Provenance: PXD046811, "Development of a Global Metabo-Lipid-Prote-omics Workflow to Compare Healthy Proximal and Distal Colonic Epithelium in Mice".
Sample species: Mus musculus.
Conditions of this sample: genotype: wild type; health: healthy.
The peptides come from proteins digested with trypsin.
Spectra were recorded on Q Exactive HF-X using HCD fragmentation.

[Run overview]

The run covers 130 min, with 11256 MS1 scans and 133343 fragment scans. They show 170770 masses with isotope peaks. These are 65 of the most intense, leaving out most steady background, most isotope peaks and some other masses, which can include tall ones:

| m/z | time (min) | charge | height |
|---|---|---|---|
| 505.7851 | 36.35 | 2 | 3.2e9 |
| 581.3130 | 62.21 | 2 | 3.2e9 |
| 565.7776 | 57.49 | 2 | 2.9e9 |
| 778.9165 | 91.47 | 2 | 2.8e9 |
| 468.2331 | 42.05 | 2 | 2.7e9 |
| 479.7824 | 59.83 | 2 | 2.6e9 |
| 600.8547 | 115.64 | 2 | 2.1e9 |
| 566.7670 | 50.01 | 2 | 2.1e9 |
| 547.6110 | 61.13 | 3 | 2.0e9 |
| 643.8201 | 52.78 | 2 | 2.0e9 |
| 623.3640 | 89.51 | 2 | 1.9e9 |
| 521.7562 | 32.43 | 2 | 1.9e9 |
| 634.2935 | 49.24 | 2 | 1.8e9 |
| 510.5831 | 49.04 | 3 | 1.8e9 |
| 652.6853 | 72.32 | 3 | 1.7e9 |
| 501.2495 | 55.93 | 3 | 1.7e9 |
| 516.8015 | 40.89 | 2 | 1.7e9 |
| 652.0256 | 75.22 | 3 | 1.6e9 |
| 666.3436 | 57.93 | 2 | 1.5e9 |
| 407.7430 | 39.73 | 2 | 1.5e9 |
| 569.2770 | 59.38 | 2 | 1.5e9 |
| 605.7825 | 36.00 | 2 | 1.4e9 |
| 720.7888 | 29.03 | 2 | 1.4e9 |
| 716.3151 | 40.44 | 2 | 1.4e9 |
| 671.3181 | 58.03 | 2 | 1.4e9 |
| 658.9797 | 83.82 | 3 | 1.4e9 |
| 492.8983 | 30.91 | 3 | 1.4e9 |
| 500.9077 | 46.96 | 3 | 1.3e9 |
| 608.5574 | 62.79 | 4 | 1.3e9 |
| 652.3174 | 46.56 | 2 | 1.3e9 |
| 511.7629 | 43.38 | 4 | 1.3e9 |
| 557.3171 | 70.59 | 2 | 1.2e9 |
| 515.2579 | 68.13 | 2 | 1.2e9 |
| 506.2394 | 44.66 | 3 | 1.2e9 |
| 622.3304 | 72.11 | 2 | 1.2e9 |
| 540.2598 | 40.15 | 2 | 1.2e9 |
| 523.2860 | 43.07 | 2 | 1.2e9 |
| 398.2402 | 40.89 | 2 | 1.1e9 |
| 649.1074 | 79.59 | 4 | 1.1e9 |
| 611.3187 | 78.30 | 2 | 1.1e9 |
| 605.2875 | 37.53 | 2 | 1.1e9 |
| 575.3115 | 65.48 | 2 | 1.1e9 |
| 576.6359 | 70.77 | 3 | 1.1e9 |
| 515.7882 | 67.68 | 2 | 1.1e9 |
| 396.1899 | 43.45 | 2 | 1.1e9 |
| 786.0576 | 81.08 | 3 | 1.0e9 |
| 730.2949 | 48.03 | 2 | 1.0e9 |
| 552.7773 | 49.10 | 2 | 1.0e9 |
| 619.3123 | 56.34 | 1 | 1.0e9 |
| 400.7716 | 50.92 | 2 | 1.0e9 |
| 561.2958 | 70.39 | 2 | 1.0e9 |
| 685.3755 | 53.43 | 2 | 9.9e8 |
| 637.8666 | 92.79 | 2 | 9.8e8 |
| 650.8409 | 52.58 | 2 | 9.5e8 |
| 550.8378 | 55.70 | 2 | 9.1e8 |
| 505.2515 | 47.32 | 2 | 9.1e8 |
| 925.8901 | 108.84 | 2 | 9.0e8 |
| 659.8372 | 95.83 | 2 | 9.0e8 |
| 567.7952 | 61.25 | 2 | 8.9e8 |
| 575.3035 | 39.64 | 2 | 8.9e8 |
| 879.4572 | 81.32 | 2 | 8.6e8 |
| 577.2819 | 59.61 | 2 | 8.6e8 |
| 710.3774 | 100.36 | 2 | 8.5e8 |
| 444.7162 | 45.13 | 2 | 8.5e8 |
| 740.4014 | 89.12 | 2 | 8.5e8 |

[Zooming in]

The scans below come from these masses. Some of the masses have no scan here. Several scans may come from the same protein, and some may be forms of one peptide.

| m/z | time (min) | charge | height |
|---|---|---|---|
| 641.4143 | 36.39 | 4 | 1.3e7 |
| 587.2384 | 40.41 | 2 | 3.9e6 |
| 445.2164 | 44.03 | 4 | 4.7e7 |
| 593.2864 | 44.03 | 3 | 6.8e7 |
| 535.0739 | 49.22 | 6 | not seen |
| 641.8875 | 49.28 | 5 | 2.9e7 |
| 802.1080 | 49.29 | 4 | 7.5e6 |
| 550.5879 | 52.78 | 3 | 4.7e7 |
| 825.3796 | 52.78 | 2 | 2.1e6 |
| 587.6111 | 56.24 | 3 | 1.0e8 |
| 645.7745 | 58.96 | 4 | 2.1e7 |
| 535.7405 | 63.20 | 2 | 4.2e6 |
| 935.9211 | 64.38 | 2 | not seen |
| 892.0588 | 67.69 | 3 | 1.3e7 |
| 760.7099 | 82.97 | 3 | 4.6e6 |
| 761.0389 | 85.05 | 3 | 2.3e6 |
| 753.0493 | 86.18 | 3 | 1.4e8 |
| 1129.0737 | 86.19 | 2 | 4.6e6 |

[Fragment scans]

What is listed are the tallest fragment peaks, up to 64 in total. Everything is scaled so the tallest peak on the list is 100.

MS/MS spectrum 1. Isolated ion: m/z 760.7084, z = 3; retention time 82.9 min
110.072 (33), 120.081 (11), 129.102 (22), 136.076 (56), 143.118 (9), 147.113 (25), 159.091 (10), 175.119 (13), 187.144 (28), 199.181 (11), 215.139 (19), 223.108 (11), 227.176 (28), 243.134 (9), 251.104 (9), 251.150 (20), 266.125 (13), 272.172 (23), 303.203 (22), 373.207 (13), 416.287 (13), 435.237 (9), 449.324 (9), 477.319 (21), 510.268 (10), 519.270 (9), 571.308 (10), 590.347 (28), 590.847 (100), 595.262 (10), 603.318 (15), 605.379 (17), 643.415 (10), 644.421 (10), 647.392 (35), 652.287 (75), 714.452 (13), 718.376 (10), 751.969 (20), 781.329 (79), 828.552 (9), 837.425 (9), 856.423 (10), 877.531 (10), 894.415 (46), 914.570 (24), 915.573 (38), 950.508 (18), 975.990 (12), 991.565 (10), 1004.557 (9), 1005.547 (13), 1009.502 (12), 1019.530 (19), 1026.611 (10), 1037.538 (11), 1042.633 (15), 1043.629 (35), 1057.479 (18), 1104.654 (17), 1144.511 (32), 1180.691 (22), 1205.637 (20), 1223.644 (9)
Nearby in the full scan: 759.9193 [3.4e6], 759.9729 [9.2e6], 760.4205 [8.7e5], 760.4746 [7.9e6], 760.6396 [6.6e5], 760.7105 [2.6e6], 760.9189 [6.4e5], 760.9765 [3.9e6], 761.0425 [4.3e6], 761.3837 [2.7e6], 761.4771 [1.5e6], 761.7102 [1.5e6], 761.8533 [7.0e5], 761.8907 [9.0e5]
Interpretation: TLNGIHSNISVSYLEGC(cam)YPR (confident, 99%)
Annotated peaks: 110.072 immonium H; 136.076 immonium Y; 175.119 y1+; 187.144 a2+; 215.139 b2+; 223.108 int SY-CO; 243.134 int LE; 251.104 int SY; 251.150 int IH; 272.172 y2+; 435.237 y3+; 510.268 b10-H2O++; 519.270 b10++; 595.262 y4+; 603.318 b12-H2O++; 652.287 y5+; 781.329 y6+; 837.425 b8+; 894.415 y7+; 950.508 b9+; 1019.530 b10-H2O+; 1037.538 b10+; 1057.479 y8+; 1144.511 y9+; 1205.637 b12-H2O+; 1223.644 b12+
Probably mixed in: LLIHQSLAGGIIGVK (2+, m/z 759.97): 147.113 y1+; 227.176 b2+; 303.203 y3+; 416.287 y4+; 477.319 b4+; 605.379 b5+; 643.415 y7+; 714.452 y8+; 914.570 y10+; 1042.633 y11+

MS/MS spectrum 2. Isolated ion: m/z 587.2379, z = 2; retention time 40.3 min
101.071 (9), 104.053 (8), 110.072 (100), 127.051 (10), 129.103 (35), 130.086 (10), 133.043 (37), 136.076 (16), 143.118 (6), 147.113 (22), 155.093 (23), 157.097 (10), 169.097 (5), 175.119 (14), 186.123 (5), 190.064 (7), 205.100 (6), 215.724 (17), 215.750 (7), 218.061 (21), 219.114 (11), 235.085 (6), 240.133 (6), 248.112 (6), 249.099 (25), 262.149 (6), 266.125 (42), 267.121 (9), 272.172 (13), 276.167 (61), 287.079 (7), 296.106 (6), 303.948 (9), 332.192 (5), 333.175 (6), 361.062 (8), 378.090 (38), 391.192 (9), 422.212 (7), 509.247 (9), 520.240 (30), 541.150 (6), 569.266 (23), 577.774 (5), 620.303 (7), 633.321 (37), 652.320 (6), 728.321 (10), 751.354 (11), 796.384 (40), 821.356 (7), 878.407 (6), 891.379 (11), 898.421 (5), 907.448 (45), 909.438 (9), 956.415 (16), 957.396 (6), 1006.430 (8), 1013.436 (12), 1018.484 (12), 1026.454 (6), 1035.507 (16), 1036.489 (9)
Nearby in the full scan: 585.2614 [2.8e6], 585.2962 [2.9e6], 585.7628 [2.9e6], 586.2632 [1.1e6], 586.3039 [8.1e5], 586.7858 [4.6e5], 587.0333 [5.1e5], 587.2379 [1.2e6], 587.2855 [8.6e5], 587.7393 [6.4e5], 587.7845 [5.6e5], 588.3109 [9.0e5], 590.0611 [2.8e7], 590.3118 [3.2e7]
Interpretation: C(cam)GC(cam)YIEDTR (confident, 99%)
Annotated peaks: 133.043 a1+; 136.076 immonium Y; 175.119 y1+; 190.064 a2+; 218.061 b2+; 276.167 y2+; 378.090 b3+; 391.192 y3+; 520.240 y4+; 541.150 b4+; 633.321 y5+; 796.384 y6+; 956.415 y7+; 1013.436 y8+

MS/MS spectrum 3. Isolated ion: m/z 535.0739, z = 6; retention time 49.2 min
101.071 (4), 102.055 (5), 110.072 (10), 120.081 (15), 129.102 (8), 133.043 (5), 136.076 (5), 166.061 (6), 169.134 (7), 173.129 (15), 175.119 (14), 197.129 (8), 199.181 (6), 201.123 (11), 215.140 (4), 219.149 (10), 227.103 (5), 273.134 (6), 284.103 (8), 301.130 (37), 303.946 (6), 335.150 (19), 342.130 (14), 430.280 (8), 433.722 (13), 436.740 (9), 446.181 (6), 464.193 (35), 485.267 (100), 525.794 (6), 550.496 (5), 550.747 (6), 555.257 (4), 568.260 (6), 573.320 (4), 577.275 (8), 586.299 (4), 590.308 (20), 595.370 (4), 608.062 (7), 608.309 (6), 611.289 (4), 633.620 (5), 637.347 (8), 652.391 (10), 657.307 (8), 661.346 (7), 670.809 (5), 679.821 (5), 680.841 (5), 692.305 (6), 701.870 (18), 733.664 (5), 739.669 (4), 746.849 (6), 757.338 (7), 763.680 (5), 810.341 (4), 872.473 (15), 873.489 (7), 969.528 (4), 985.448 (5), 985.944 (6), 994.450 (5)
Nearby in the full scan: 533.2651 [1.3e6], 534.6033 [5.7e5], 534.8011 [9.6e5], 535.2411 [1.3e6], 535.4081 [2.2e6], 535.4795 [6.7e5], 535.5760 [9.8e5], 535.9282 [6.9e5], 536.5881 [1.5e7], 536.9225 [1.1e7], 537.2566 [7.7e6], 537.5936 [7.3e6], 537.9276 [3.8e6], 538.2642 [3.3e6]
Interpretation: YHPTKENGGDRETFTHVC(cam)SAPEDIEC(cam)R (probable, 90%)
Annotated peaks: 102.055 immonium E; 110.072 immonium H; 120.081 immonium F; 133.043 immonium C(cam); 136.076 immonium Y; 175.119 y1+; 273.134 a2+; 301.130 b2+; 335.150 y2+; 342.130 int PED; 446.181 y3-H2O+; 464.193 y3+; 577.275 y4+; 657.307 b17+++; 692.305 y5+; 739.669 b19+++

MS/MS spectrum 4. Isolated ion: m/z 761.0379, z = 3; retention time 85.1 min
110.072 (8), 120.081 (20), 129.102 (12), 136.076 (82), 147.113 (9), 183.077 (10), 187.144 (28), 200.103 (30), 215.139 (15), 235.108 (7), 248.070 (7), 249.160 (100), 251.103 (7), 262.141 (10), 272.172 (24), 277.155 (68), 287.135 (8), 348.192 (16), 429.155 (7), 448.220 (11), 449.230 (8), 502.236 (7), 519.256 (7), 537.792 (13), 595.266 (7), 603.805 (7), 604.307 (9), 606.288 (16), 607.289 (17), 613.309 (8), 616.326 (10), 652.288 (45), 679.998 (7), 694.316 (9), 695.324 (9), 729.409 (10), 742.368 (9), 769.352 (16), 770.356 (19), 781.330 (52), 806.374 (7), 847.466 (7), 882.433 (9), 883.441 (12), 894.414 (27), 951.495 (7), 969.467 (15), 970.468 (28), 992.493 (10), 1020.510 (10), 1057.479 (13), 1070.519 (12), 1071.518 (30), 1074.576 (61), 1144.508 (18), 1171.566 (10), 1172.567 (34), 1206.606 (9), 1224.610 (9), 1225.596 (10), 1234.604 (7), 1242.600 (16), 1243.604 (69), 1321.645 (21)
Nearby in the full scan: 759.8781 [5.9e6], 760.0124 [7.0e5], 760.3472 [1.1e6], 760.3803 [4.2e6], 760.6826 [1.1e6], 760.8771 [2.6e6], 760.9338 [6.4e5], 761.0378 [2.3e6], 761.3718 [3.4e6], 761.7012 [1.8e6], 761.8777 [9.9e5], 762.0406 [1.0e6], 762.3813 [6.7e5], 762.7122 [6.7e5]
Relative to scan 1, this peptide measures about 0.99 Da heavier. Recurring here: that scan's b2+, y2+, y4+, y5+, y6+, y7+, y8+ and y9+. Shifted by that mass: that scan's b9+ to 951.495.
Interpretation: TLN(deam)GIHSNISVSYLEGC(cam)YPR (likely, 75%); alternatively TLNGIHSN(deam)ISVSYLEGC(cam)YPR (unlikely, 15%)
The site of the modification is ambiguous.
Annotated peaks (first sequence): 110.072 immonium H; 136.076 immonium Y; 187.144 a2+; 215.139 b2+; 272.172 y2+; 595.266 y4+; 603.805 b12-H2O++; 604.307 b12-NH3++; 652.288 y5+; 781.330 y6+; 894.414 y7+; 951.495 b9+; 1020.510 b10-H2O+; 1057.479 y8+; 1144.508 y9+; 1206.606 b12-H2O+

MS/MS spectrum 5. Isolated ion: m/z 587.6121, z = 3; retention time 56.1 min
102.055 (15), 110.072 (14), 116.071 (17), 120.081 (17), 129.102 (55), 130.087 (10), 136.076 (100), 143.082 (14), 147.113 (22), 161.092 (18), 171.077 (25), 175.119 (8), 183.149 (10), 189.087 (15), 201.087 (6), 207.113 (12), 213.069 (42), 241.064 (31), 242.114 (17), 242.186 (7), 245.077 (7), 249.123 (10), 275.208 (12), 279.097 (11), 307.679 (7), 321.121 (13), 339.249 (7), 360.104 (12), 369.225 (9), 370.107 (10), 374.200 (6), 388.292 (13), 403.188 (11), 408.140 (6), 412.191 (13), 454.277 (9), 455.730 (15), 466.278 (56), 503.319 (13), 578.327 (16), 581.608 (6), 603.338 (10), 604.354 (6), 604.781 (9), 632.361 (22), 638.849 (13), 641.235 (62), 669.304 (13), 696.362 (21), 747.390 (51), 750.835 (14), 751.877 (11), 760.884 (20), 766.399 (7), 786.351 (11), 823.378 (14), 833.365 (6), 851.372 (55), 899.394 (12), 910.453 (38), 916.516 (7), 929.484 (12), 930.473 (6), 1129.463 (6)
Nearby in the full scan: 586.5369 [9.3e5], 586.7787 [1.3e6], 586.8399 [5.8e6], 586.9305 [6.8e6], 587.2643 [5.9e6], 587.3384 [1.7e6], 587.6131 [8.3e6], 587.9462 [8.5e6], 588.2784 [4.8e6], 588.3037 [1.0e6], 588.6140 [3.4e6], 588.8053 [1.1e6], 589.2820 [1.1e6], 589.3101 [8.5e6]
Interpretation: C(pyrocam)PEDRPIYDEDLKK (likely, 75%); alternatively another sequence or form (unlikely, 25%)
Annotated peaks: 102.055 immonium E; 129.102 y1-H2O+; 130.087 y1-NH3+; 136.076 immonium Y; 147.113 y1+; 213.069 a2+; 241.064 b2+; 242.186 int LK; 245.077 int ED; 275.208 y2+; 279.097 int YD; 307.679 y5-H2O++; 321.121 b5++; 360.104 int DED; 370.107 b3+; 374.200 y6++; 388.292 y3+; 408.140 int YDE; 455.730 y7++; 503.319 y4+; 581.608 precursor-H2O+++; 632.361 y5+; 638.849 y10++; 641.235 b5+; 696.362 y11++; 747.390 y6+; 751.877 y12-H2O++; 760.884 y12++; 823.378 a7+; 833.365 b7-H2O+; 851.372 b7+; 910.453 y7+; 1129.463 b9+

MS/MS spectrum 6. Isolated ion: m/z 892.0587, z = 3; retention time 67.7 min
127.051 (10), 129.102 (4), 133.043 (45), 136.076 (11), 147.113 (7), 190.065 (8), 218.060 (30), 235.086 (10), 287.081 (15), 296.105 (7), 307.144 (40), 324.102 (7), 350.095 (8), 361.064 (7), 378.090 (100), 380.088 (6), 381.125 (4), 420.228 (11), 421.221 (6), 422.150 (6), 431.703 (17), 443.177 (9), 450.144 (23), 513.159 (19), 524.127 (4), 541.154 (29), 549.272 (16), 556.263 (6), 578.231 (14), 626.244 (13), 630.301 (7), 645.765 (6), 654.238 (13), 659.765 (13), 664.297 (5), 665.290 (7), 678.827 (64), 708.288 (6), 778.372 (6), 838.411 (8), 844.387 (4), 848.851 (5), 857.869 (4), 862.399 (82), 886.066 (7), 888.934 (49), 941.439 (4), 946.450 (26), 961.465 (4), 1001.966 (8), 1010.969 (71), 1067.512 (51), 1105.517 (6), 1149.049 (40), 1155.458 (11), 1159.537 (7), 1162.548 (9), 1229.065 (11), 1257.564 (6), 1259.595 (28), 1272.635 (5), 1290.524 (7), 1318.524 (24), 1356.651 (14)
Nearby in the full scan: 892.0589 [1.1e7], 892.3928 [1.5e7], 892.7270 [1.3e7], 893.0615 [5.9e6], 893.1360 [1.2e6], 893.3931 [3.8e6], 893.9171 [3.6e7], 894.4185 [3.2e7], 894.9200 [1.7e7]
Against scan 2, this peptide measures about 1500.69 Da heavier. The peaks in common include scan 2's b2+, b3+ and b4+.
Interpretation: C(cam)GC(cam)YIEDTRYPPGGSVPTDEIC(cam)K (confident, 99%)
Annotated peaks: 129.102 y1-H2O+; 133.043 a1+; 136.076 immonium Y; 147.113 y1+; 190.065 a2+; 218.060 b2+; 296.105 int C(cam)Y-CO; 307.144 y2+; 324.102 int C(cam)Y; 350.095 a3+; 378.090 b3+; 381.125 int GC(cam)Y; 420.228 y3+; 421.221 int TRY; 431.703 y7++; 443.177 int PTDE; 513.159 a4+; 541.154 b4+; 549.272 y4+; 556.263 int PTDEI; 578.231 b9++; 626.244 a5+; 630.301 y12++; 654.238 b5+; 659.765 b10++; 664.297 y5+; 678.827 y13++; 708.288 b11++; 838.411 y15++; 844.387 y7-H2O+; 862.399 y7+; 888.934 y16++; 946.450 y17++; 961.465 y8+; 1001.966 y18-H2O++; 1010.969 y18++; 1067.512 y19++; 1105.517 y10+; 1149.049 y20++; 1155.458 b9+; 1162.548 y11+; 1229.065 y21++; 1257.564 y22++; 1259.595 y12+; 1290.524 a10+; 1318.524 b10+; 1356.651 y13+

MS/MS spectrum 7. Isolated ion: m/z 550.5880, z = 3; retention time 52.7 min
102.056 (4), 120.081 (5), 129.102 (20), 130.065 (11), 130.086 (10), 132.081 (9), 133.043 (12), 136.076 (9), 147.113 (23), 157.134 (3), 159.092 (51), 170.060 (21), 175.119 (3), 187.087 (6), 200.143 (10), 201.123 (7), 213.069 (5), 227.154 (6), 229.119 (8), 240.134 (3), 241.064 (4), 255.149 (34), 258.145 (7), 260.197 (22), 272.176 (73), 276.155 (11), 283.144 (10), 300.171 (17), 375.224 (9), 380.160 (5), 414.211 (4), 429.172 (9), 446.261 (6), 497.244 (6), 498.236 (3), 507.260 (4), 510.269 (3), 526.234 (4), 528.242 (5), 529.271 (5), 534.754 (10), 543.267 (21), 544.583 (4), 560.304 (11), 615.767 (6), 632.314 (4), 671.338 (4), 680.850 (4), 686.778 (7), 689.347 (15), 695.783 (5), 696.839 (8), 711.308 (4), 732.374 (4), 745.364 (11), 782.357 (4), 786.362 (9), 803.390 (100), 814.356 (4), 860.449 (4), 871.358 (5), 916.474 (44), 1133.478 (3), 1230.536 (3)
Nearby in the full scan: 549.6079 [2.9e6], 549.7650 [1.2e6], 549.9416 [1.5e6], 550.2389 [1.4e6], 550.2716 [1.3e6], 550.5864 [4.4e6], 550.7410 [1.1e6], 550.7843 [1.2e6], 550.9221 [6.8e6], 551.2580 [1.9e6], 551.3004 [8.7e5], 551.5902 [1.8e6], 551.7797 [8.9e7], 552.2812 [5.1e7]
Interpretation: C(cam)PEDRPIYDEDLK (confident, 99%)
Annotated peaks: 102.056 immonium E; 129.102 y1-H2O+; 130.086 y1-NH3+; 133.043 a1+; 136.076 immonium Y; 147.113 y1+; 260.197 y2+; 375.224 y3+; 497.244 y12+++; 544.583 precursor-H2O+++; 632.314 y10++; 686.778 b11-H2O++; 695.783 b11++; 696.839 y11++; 745.364 y12++; 782.357 y6+

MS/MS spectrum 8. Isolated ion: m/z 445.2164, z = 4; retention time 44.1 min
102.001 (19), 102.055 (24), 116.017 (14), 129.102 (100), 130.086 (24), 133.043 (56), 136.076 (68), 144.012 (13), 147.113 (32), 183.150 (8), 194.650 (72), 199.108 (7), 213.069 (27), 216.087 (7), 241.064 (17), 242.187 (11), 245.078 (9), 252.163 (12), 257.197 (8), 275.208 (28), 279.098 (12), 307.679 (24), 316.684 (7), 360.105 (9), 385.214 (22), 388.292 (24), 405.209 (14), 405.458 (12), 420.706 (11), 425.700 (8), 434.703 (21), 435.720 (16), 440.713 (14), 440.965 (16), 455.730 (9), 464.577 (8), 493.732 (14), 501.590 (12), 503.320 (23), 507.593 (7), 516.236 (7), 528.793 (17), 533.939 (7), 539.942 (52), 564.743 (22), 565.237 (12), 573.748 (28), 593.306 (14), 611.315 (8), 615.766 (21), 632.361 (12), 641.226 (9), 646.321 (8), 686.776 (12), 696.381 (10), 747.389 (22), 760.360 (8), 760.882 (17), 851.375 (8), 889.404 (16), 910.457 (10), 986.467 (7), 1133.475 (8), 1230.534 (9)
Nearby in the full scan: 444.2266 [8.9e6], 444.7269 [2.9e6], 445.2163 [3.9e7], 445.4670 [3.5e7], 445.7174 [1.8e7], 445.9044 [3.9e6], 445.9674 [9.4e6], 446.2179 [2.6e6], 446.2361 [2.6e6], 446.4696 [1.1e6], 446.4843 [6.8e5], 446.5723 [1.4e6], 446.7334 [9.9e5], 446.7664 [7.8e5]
Against scan 7, the neutral mass is about 128.09 Da heavier. The peaks in common include scan 7's y1+. Shifted by that mass, divided by the ion's charge: that scan's y2+ to 388.292 (y3+ here), y3+ to 503.320 (y4+ here), y6+ to 910.457 (y7+ here), y11++ to 760.882 (y12++ here), y12+++ to 539.942 (y13+++ here).
Interpretation: C(cam)PEDRPIYDEDLKK (confident, 99%)
Annotated peaks: 102.055 immonium E; 129.102 y1-H2O+; 130.086 y1-NH3+; 133.043 a1+; 136.076 immonium Y; 147.113 y1+; 194.650 y3++; 242.187 int LK; 245.078 int ED; 252.163 y4++; 257.197 y2-H2O+; 275.208 y2+; 279.098 int YD; 307.679 y5-H2O++; 316.684 y5++; 360.105 int DED; 388.292 y3+; 405.209 y13++++; 405.458 y13++++ 13C; 425.700 b7-H2O++; 434.703 b7++; 440.713 precursor-H2O++++; 440.965 precursor-NH3++++; 455.730 y7++; 464.577 y11+++; 503.320 y4+; 507.593 y12+++; 516.236 b8++; 539.942 y13+++; 564.743 b9-H2O++; 565.237 b9-NH3++; 573.748 b9++; 632.361 y5+; 686.776 b11-H2O++; 747.389 y6+; 760.882 y12++; 851.375 b7-NH3+; 910.457 y7+

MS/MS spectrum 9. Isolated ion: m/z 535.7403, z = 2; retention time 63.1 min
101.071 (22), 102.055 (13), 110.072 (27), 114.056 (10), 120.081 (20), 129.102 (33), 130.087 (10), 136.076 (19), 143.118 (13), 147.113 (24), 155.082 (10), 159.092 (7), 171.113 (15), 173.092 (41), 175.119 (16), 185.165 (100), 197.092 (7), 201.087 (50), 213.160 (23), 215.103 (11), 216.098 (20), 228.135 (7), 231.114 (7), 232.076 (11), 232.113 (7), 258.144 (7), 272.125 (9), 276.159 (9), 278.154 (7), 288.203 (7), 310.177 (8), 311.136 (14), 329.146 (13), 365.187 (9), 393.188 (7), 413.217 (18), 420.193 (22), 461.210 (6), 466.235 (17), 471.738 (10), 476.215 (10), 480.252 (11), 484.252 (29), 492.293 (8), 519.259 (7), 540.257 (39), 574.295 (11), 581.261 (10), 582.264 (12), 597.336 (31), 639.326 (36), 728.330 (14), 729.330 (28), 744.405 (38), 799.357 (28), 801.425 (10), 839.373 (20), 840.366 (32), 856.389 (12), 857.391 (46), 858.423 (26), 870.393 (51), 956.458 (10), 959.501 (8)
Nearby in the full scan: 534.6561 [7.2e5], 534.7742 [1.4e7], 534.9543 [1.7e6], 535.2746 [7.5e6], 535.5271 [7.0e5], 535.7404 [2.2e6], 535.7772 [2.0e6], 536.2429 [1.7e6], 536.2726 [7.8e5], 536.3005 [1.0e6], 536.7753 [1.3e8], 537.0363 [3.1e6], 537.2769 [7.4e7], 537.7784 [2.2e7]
Interpretation: AEAC(cam)VFW(diox)R (probable, 90%)
Annotated peaks: 102.055 immonium E; 120.081 immonium F; 159.092 immonium W; 173.092 a2+; 175.119 y1+; 201.087 b2+; 272.125 b3+; 393.188 y2+; 540.257 y3+; 639.326 y4+; 799.357 y5+; 870.393 y6+

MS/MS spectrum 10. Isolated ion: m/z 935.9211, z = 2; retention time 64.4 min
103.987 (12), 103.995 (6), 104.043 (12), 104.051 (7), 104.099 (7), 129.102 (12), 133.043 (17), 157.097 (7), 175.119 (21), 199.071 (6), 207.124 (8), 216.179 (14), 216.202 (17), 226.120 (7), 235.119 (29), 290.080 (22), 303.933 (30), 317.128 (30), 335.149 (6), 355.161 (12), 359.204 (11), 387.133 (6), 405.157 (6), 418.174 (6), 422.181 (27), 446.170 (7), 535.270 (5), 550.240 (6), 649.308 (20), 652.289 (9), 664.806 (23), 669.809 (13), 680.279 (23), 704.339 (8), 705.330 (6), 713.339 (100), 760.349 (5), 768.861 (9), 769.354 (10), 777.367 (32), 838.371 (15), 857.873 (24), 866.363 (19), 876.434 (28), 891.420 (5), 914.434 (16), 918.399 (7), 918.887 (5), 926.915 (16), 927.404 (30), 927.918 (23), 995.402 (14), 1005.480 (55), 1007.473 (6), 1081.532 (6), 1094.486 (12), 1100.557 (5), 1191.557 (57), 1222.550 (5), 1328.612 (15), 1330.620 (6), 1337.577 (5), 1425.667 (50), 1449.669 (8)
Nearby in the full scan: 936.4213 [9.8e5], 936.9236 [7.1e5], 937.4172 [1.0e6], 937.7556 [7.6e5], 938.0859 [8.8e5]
Interpretation: GVC(cam)EPHWEVQNISC(cam)R (confident, 99%)
Annotated peaks: 129.102 a2+; 133.043 immonium C(cam); 157.097 b2+; 175.119 y1+; 207.124 int PH-CO; 235.119 int PH; 290.080 int C(cam)E; 317.128 b3+; 335.149 y2+; 387.133 int C(cam)EP; 405.157 y3-NH3+; 418.174 a4+; 422.181 y3+; 446.170 b4+; 535.270 y4+; 550.240 int EPHW; 649.308 y5+; 652.289 a6+; 664.806 y10++; 680.279 b6+; 704.339 y11-H2O++; 713.339 y11++; 760.349 y6-NH3+; 769.354 y12-NH3++; 777.367 y6+; 838.371 a7+; 857.873 y13++; 866.363 b7+; 876.434 y7+; 926.915 precursor-H2O++; 927.404 precursor-NH3++; 995.402 b8+; 1005.480 y8+; 1094.486 b9+; 1191.557 y9+; 1328.612 y10+; 1425.667 y11+; 1449.669 b12+

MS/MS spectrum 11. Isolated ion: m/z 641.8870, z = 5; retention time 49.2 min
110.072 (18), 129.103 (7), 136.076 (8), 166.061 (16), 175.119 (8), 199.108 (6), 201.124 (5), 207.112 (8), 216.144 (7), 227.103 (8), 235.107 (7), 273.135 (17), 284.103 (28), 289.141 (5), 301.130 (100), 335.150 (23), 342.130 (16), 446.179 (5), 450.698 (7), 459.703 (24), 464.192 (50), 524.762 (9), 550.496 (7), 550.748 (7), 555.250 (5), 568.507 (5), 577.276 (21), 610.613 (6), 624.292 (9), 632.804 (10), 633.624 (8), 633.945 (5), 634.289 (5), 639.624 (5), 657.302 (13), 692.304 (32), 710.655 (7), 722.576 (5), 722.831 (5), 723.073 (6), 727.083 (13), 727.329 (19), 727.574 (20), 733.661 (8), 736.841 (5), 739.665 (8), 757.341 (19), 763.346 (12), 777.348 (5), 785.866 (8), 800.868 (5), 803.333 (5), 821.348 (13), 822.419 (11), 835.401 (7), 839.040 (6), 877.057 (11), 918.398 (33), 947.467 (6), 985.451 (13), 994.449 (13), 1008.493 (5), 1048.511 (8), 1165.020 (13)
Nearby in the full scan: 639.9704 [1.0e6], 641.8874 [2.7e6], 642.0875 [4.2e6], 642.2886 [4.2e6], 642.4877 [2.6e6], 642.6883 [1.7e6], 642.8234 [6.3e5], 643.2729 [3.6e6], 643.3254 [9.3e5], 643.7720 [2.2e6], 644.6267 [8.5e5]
Same neutral mass as scan 3, in a different charge state and at about the same time. Recurring here: that scan's b2+, b19+++, y1+, y2+, y3+, y4+ and y5+.
Interpretation: YHPTKENGGDRETFTHVC(cam)SAPEDIEC(cam)R (probable, 90%)
Annotated peaks: 110.072 immonium H; 136.076 immonium Y; 175.119 y1+; 199.108 int PT; 227.103 int PE; 273.135 a2+; 289.141 y4++; 301.130 b2+; 335.150 y2+; 342.130 int PED; 446.179 y3-H2O+; 450.698 y7-H2O++; 459.703 y7++; 464.192 y3+; 577.276 y4+; 624.292 b16+++; 692.304 y5+; 710.655 b18+++; 739.665 b19+++; 763.346 b20+++; 803.333 y6-H2O+; 821.348 y6+; 877.057 b23+++; 918.398 y7+

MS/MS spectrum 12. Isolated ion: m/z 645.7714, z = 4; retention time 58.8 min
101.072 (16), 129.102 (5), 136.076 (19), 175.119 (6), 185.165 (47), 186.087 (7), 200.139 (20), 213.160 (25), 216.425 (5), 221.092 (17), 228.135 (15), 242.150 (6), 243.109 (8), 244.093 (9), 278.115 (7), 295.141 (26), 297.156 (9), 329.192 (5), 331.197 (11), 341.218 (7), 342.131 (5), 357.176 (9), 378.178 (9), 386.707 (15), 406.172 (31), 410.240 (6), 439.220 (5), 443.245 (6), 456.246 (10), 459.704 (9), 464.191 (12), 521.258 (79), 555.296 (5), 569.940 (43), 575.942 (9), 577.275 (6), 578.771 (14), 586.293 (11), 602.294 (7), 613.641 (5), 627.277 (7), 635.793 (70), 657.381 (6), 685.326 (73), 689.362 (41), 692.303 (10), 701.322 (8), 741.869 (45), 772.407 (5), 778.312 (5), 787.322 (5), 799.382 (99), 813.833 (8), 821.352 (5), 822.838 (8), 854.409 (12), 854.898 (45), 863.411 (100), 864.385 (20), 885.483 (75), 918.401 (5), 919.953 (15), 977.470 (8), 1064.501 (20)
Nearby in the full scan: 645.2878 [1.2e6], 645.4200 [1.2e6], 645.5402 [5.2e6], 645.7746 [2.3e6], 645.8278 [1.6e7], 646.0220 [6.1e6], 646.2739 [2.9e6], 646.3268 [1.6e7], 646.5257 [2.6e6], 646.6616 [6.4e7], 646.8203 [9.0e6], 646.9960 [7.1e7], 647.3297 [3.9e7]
Interpretation: EN(deam)GGDRETFTHVC(cam)SAPEDIEC(cam)R (unlikely, 30%); alternatively ENGGDR(cit)ETFTHVC(cam)SAPEDIEC(cam)R (unlikely, 5%); alternatively another sequence or form (likely, 65%)
The site of the modification is ambiguous.
Annotated peaks (first sequence): 175.119 y1+; 459.704 y7++; 464.191 y3+; 577.275 y4+; 692.303 y5+; 787.322 b14-H2O++; 821.352 y6+; 822.838 b15-H2O++; 918.401 y7+

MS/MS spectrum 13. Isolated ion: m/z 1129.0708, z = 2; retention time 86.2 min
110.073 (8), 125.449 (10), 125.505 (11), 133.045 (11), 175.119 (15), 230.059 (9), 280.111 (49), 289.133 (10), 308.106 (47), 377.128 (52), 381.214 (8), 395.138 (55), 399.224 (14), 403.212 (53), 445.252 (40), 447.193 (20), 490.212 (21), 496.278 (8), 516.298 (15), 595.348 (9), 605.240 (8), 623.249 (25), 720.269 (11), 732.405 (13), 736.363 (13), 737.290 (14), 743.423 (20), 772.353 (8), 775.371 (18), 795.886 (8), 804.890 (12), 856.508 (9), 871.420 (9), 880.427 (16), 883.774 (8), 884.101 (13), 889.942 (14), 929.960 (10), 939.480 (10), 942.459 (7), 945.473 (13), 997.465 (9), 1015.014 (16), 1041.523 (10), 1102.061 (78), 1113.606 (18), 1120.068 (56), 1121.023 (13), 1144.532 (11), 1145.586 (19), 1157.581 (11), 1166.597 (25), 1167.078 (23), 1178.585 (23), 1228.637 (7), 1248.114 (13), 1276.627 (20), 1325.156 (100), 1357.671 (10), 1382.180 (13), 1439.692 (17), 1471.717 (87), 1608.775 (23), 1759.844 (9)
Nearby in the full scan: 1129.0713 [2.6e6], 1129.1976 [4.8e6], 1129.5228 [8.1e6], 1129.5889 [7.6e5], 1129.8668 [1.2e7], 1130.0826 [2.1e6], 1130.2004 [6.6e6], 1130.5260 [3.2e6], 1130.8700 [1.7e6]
Interpretation: EVGLVC(cam)KNEDQEIGGIIPMR (confident, 99%)
Annotated peaks: 175.119 y1+; 289.133 y2-NH3+; 381.214 b4-H2O+; 399.224 b4+; 403.212 y3+; 516.298 y4+; 736.363 y13++; 743.423 y7+; 856.508 y8+; 871.420 b16++; 880.427 y15++; 929.960 y16++; 1015.014 y18++; 1113.606 y10+; 1120.068 precursor-H2O++; 1144.532 b10+; 1228.637 y11+; 1357.671 y12+; 1471.717 y13+; 1759.844 y15+

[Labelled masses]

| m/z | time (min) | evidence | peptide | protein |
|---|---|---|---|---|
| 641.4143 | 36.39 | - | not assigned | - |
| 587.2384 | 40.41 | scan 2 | C(cam)GC(cam)YIEDTR | Muc2 |
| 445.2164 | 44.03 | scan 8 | C(cam)PEDRPIYDEDLKK | Muc2 |
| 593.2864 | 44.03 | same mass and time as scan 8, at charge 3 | C(cam)PEDRPIYDEDLKK | Muc2 |
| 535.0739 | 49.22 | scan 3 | YHPTKENGGDRETFTHVC(cam)SAPEDIEC(cam)R | Muc2 |
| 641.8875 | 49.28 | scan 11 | YHPTKENGGDRETFTHVC(cam)SAPEDIEC(cam)R | Muc2 |
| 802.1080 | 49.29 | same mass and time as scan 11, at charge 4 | YHPTKENGGDRETFTHVC(cam)SAPEDIEC(cam)R | Muc2 |
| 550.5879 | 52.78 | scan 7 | C(cam)PEDRPIYDEDLK | Muc2 |
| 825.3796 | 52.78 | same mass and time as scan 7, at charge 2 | C(cam)PEDRPIYDEDLK | Muc2 |
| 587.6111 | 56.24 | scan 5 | C(pyrocam)PEDRPIYDEDLKK (uncertain) | Muc2, if the peptide is right |
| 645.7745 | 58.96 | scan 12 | EN(deam)GGDRETFTHVC(cam)SAPEDIEC(cam)R (only a guess) | Muc2, if the peptide is right |
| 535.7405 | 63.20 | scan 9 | AEAC(cam)VFW(diox)R | Muc2 |
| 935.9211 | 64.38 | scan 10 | GVC(cam)EPHWEVQNISC(cam)R | Muc2 |
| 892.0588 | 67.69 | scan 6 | C(cam)GC(cam)YIEDTRYPPGGSVPTDEIC(cam)K | Muc2 |
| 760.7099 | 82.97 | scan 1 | TLNGIHSNISVSYLEGC(cam)YPR | Muc2 |
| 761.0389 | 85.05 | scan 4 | TLN(deam)GIHSNISVSYLEGC(cam)YPR (site uncertain) | Muc2 |
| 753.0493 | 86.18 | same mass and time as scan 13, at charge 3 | EVGLVC(cam)KNEDQEIGGIIPMR | Muc2 |
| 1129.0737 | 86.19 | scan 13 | EVGLVC(cam)KNEDQEIGGIIPMR | Muc2 |

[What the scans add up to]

- Scans 1, 2, 3, 4, 6, 7, 8, 9, 10, 11 and 13: 9 peptides of Mucin-2 (Muc2, Q80Z19). These scans cover residues 1103-1110, 1145-1178, 1185-1207, 1307-1333, 2900-2914 and 2935-2954 of its 4576 residues. Scans 5 and 12 may belong here too.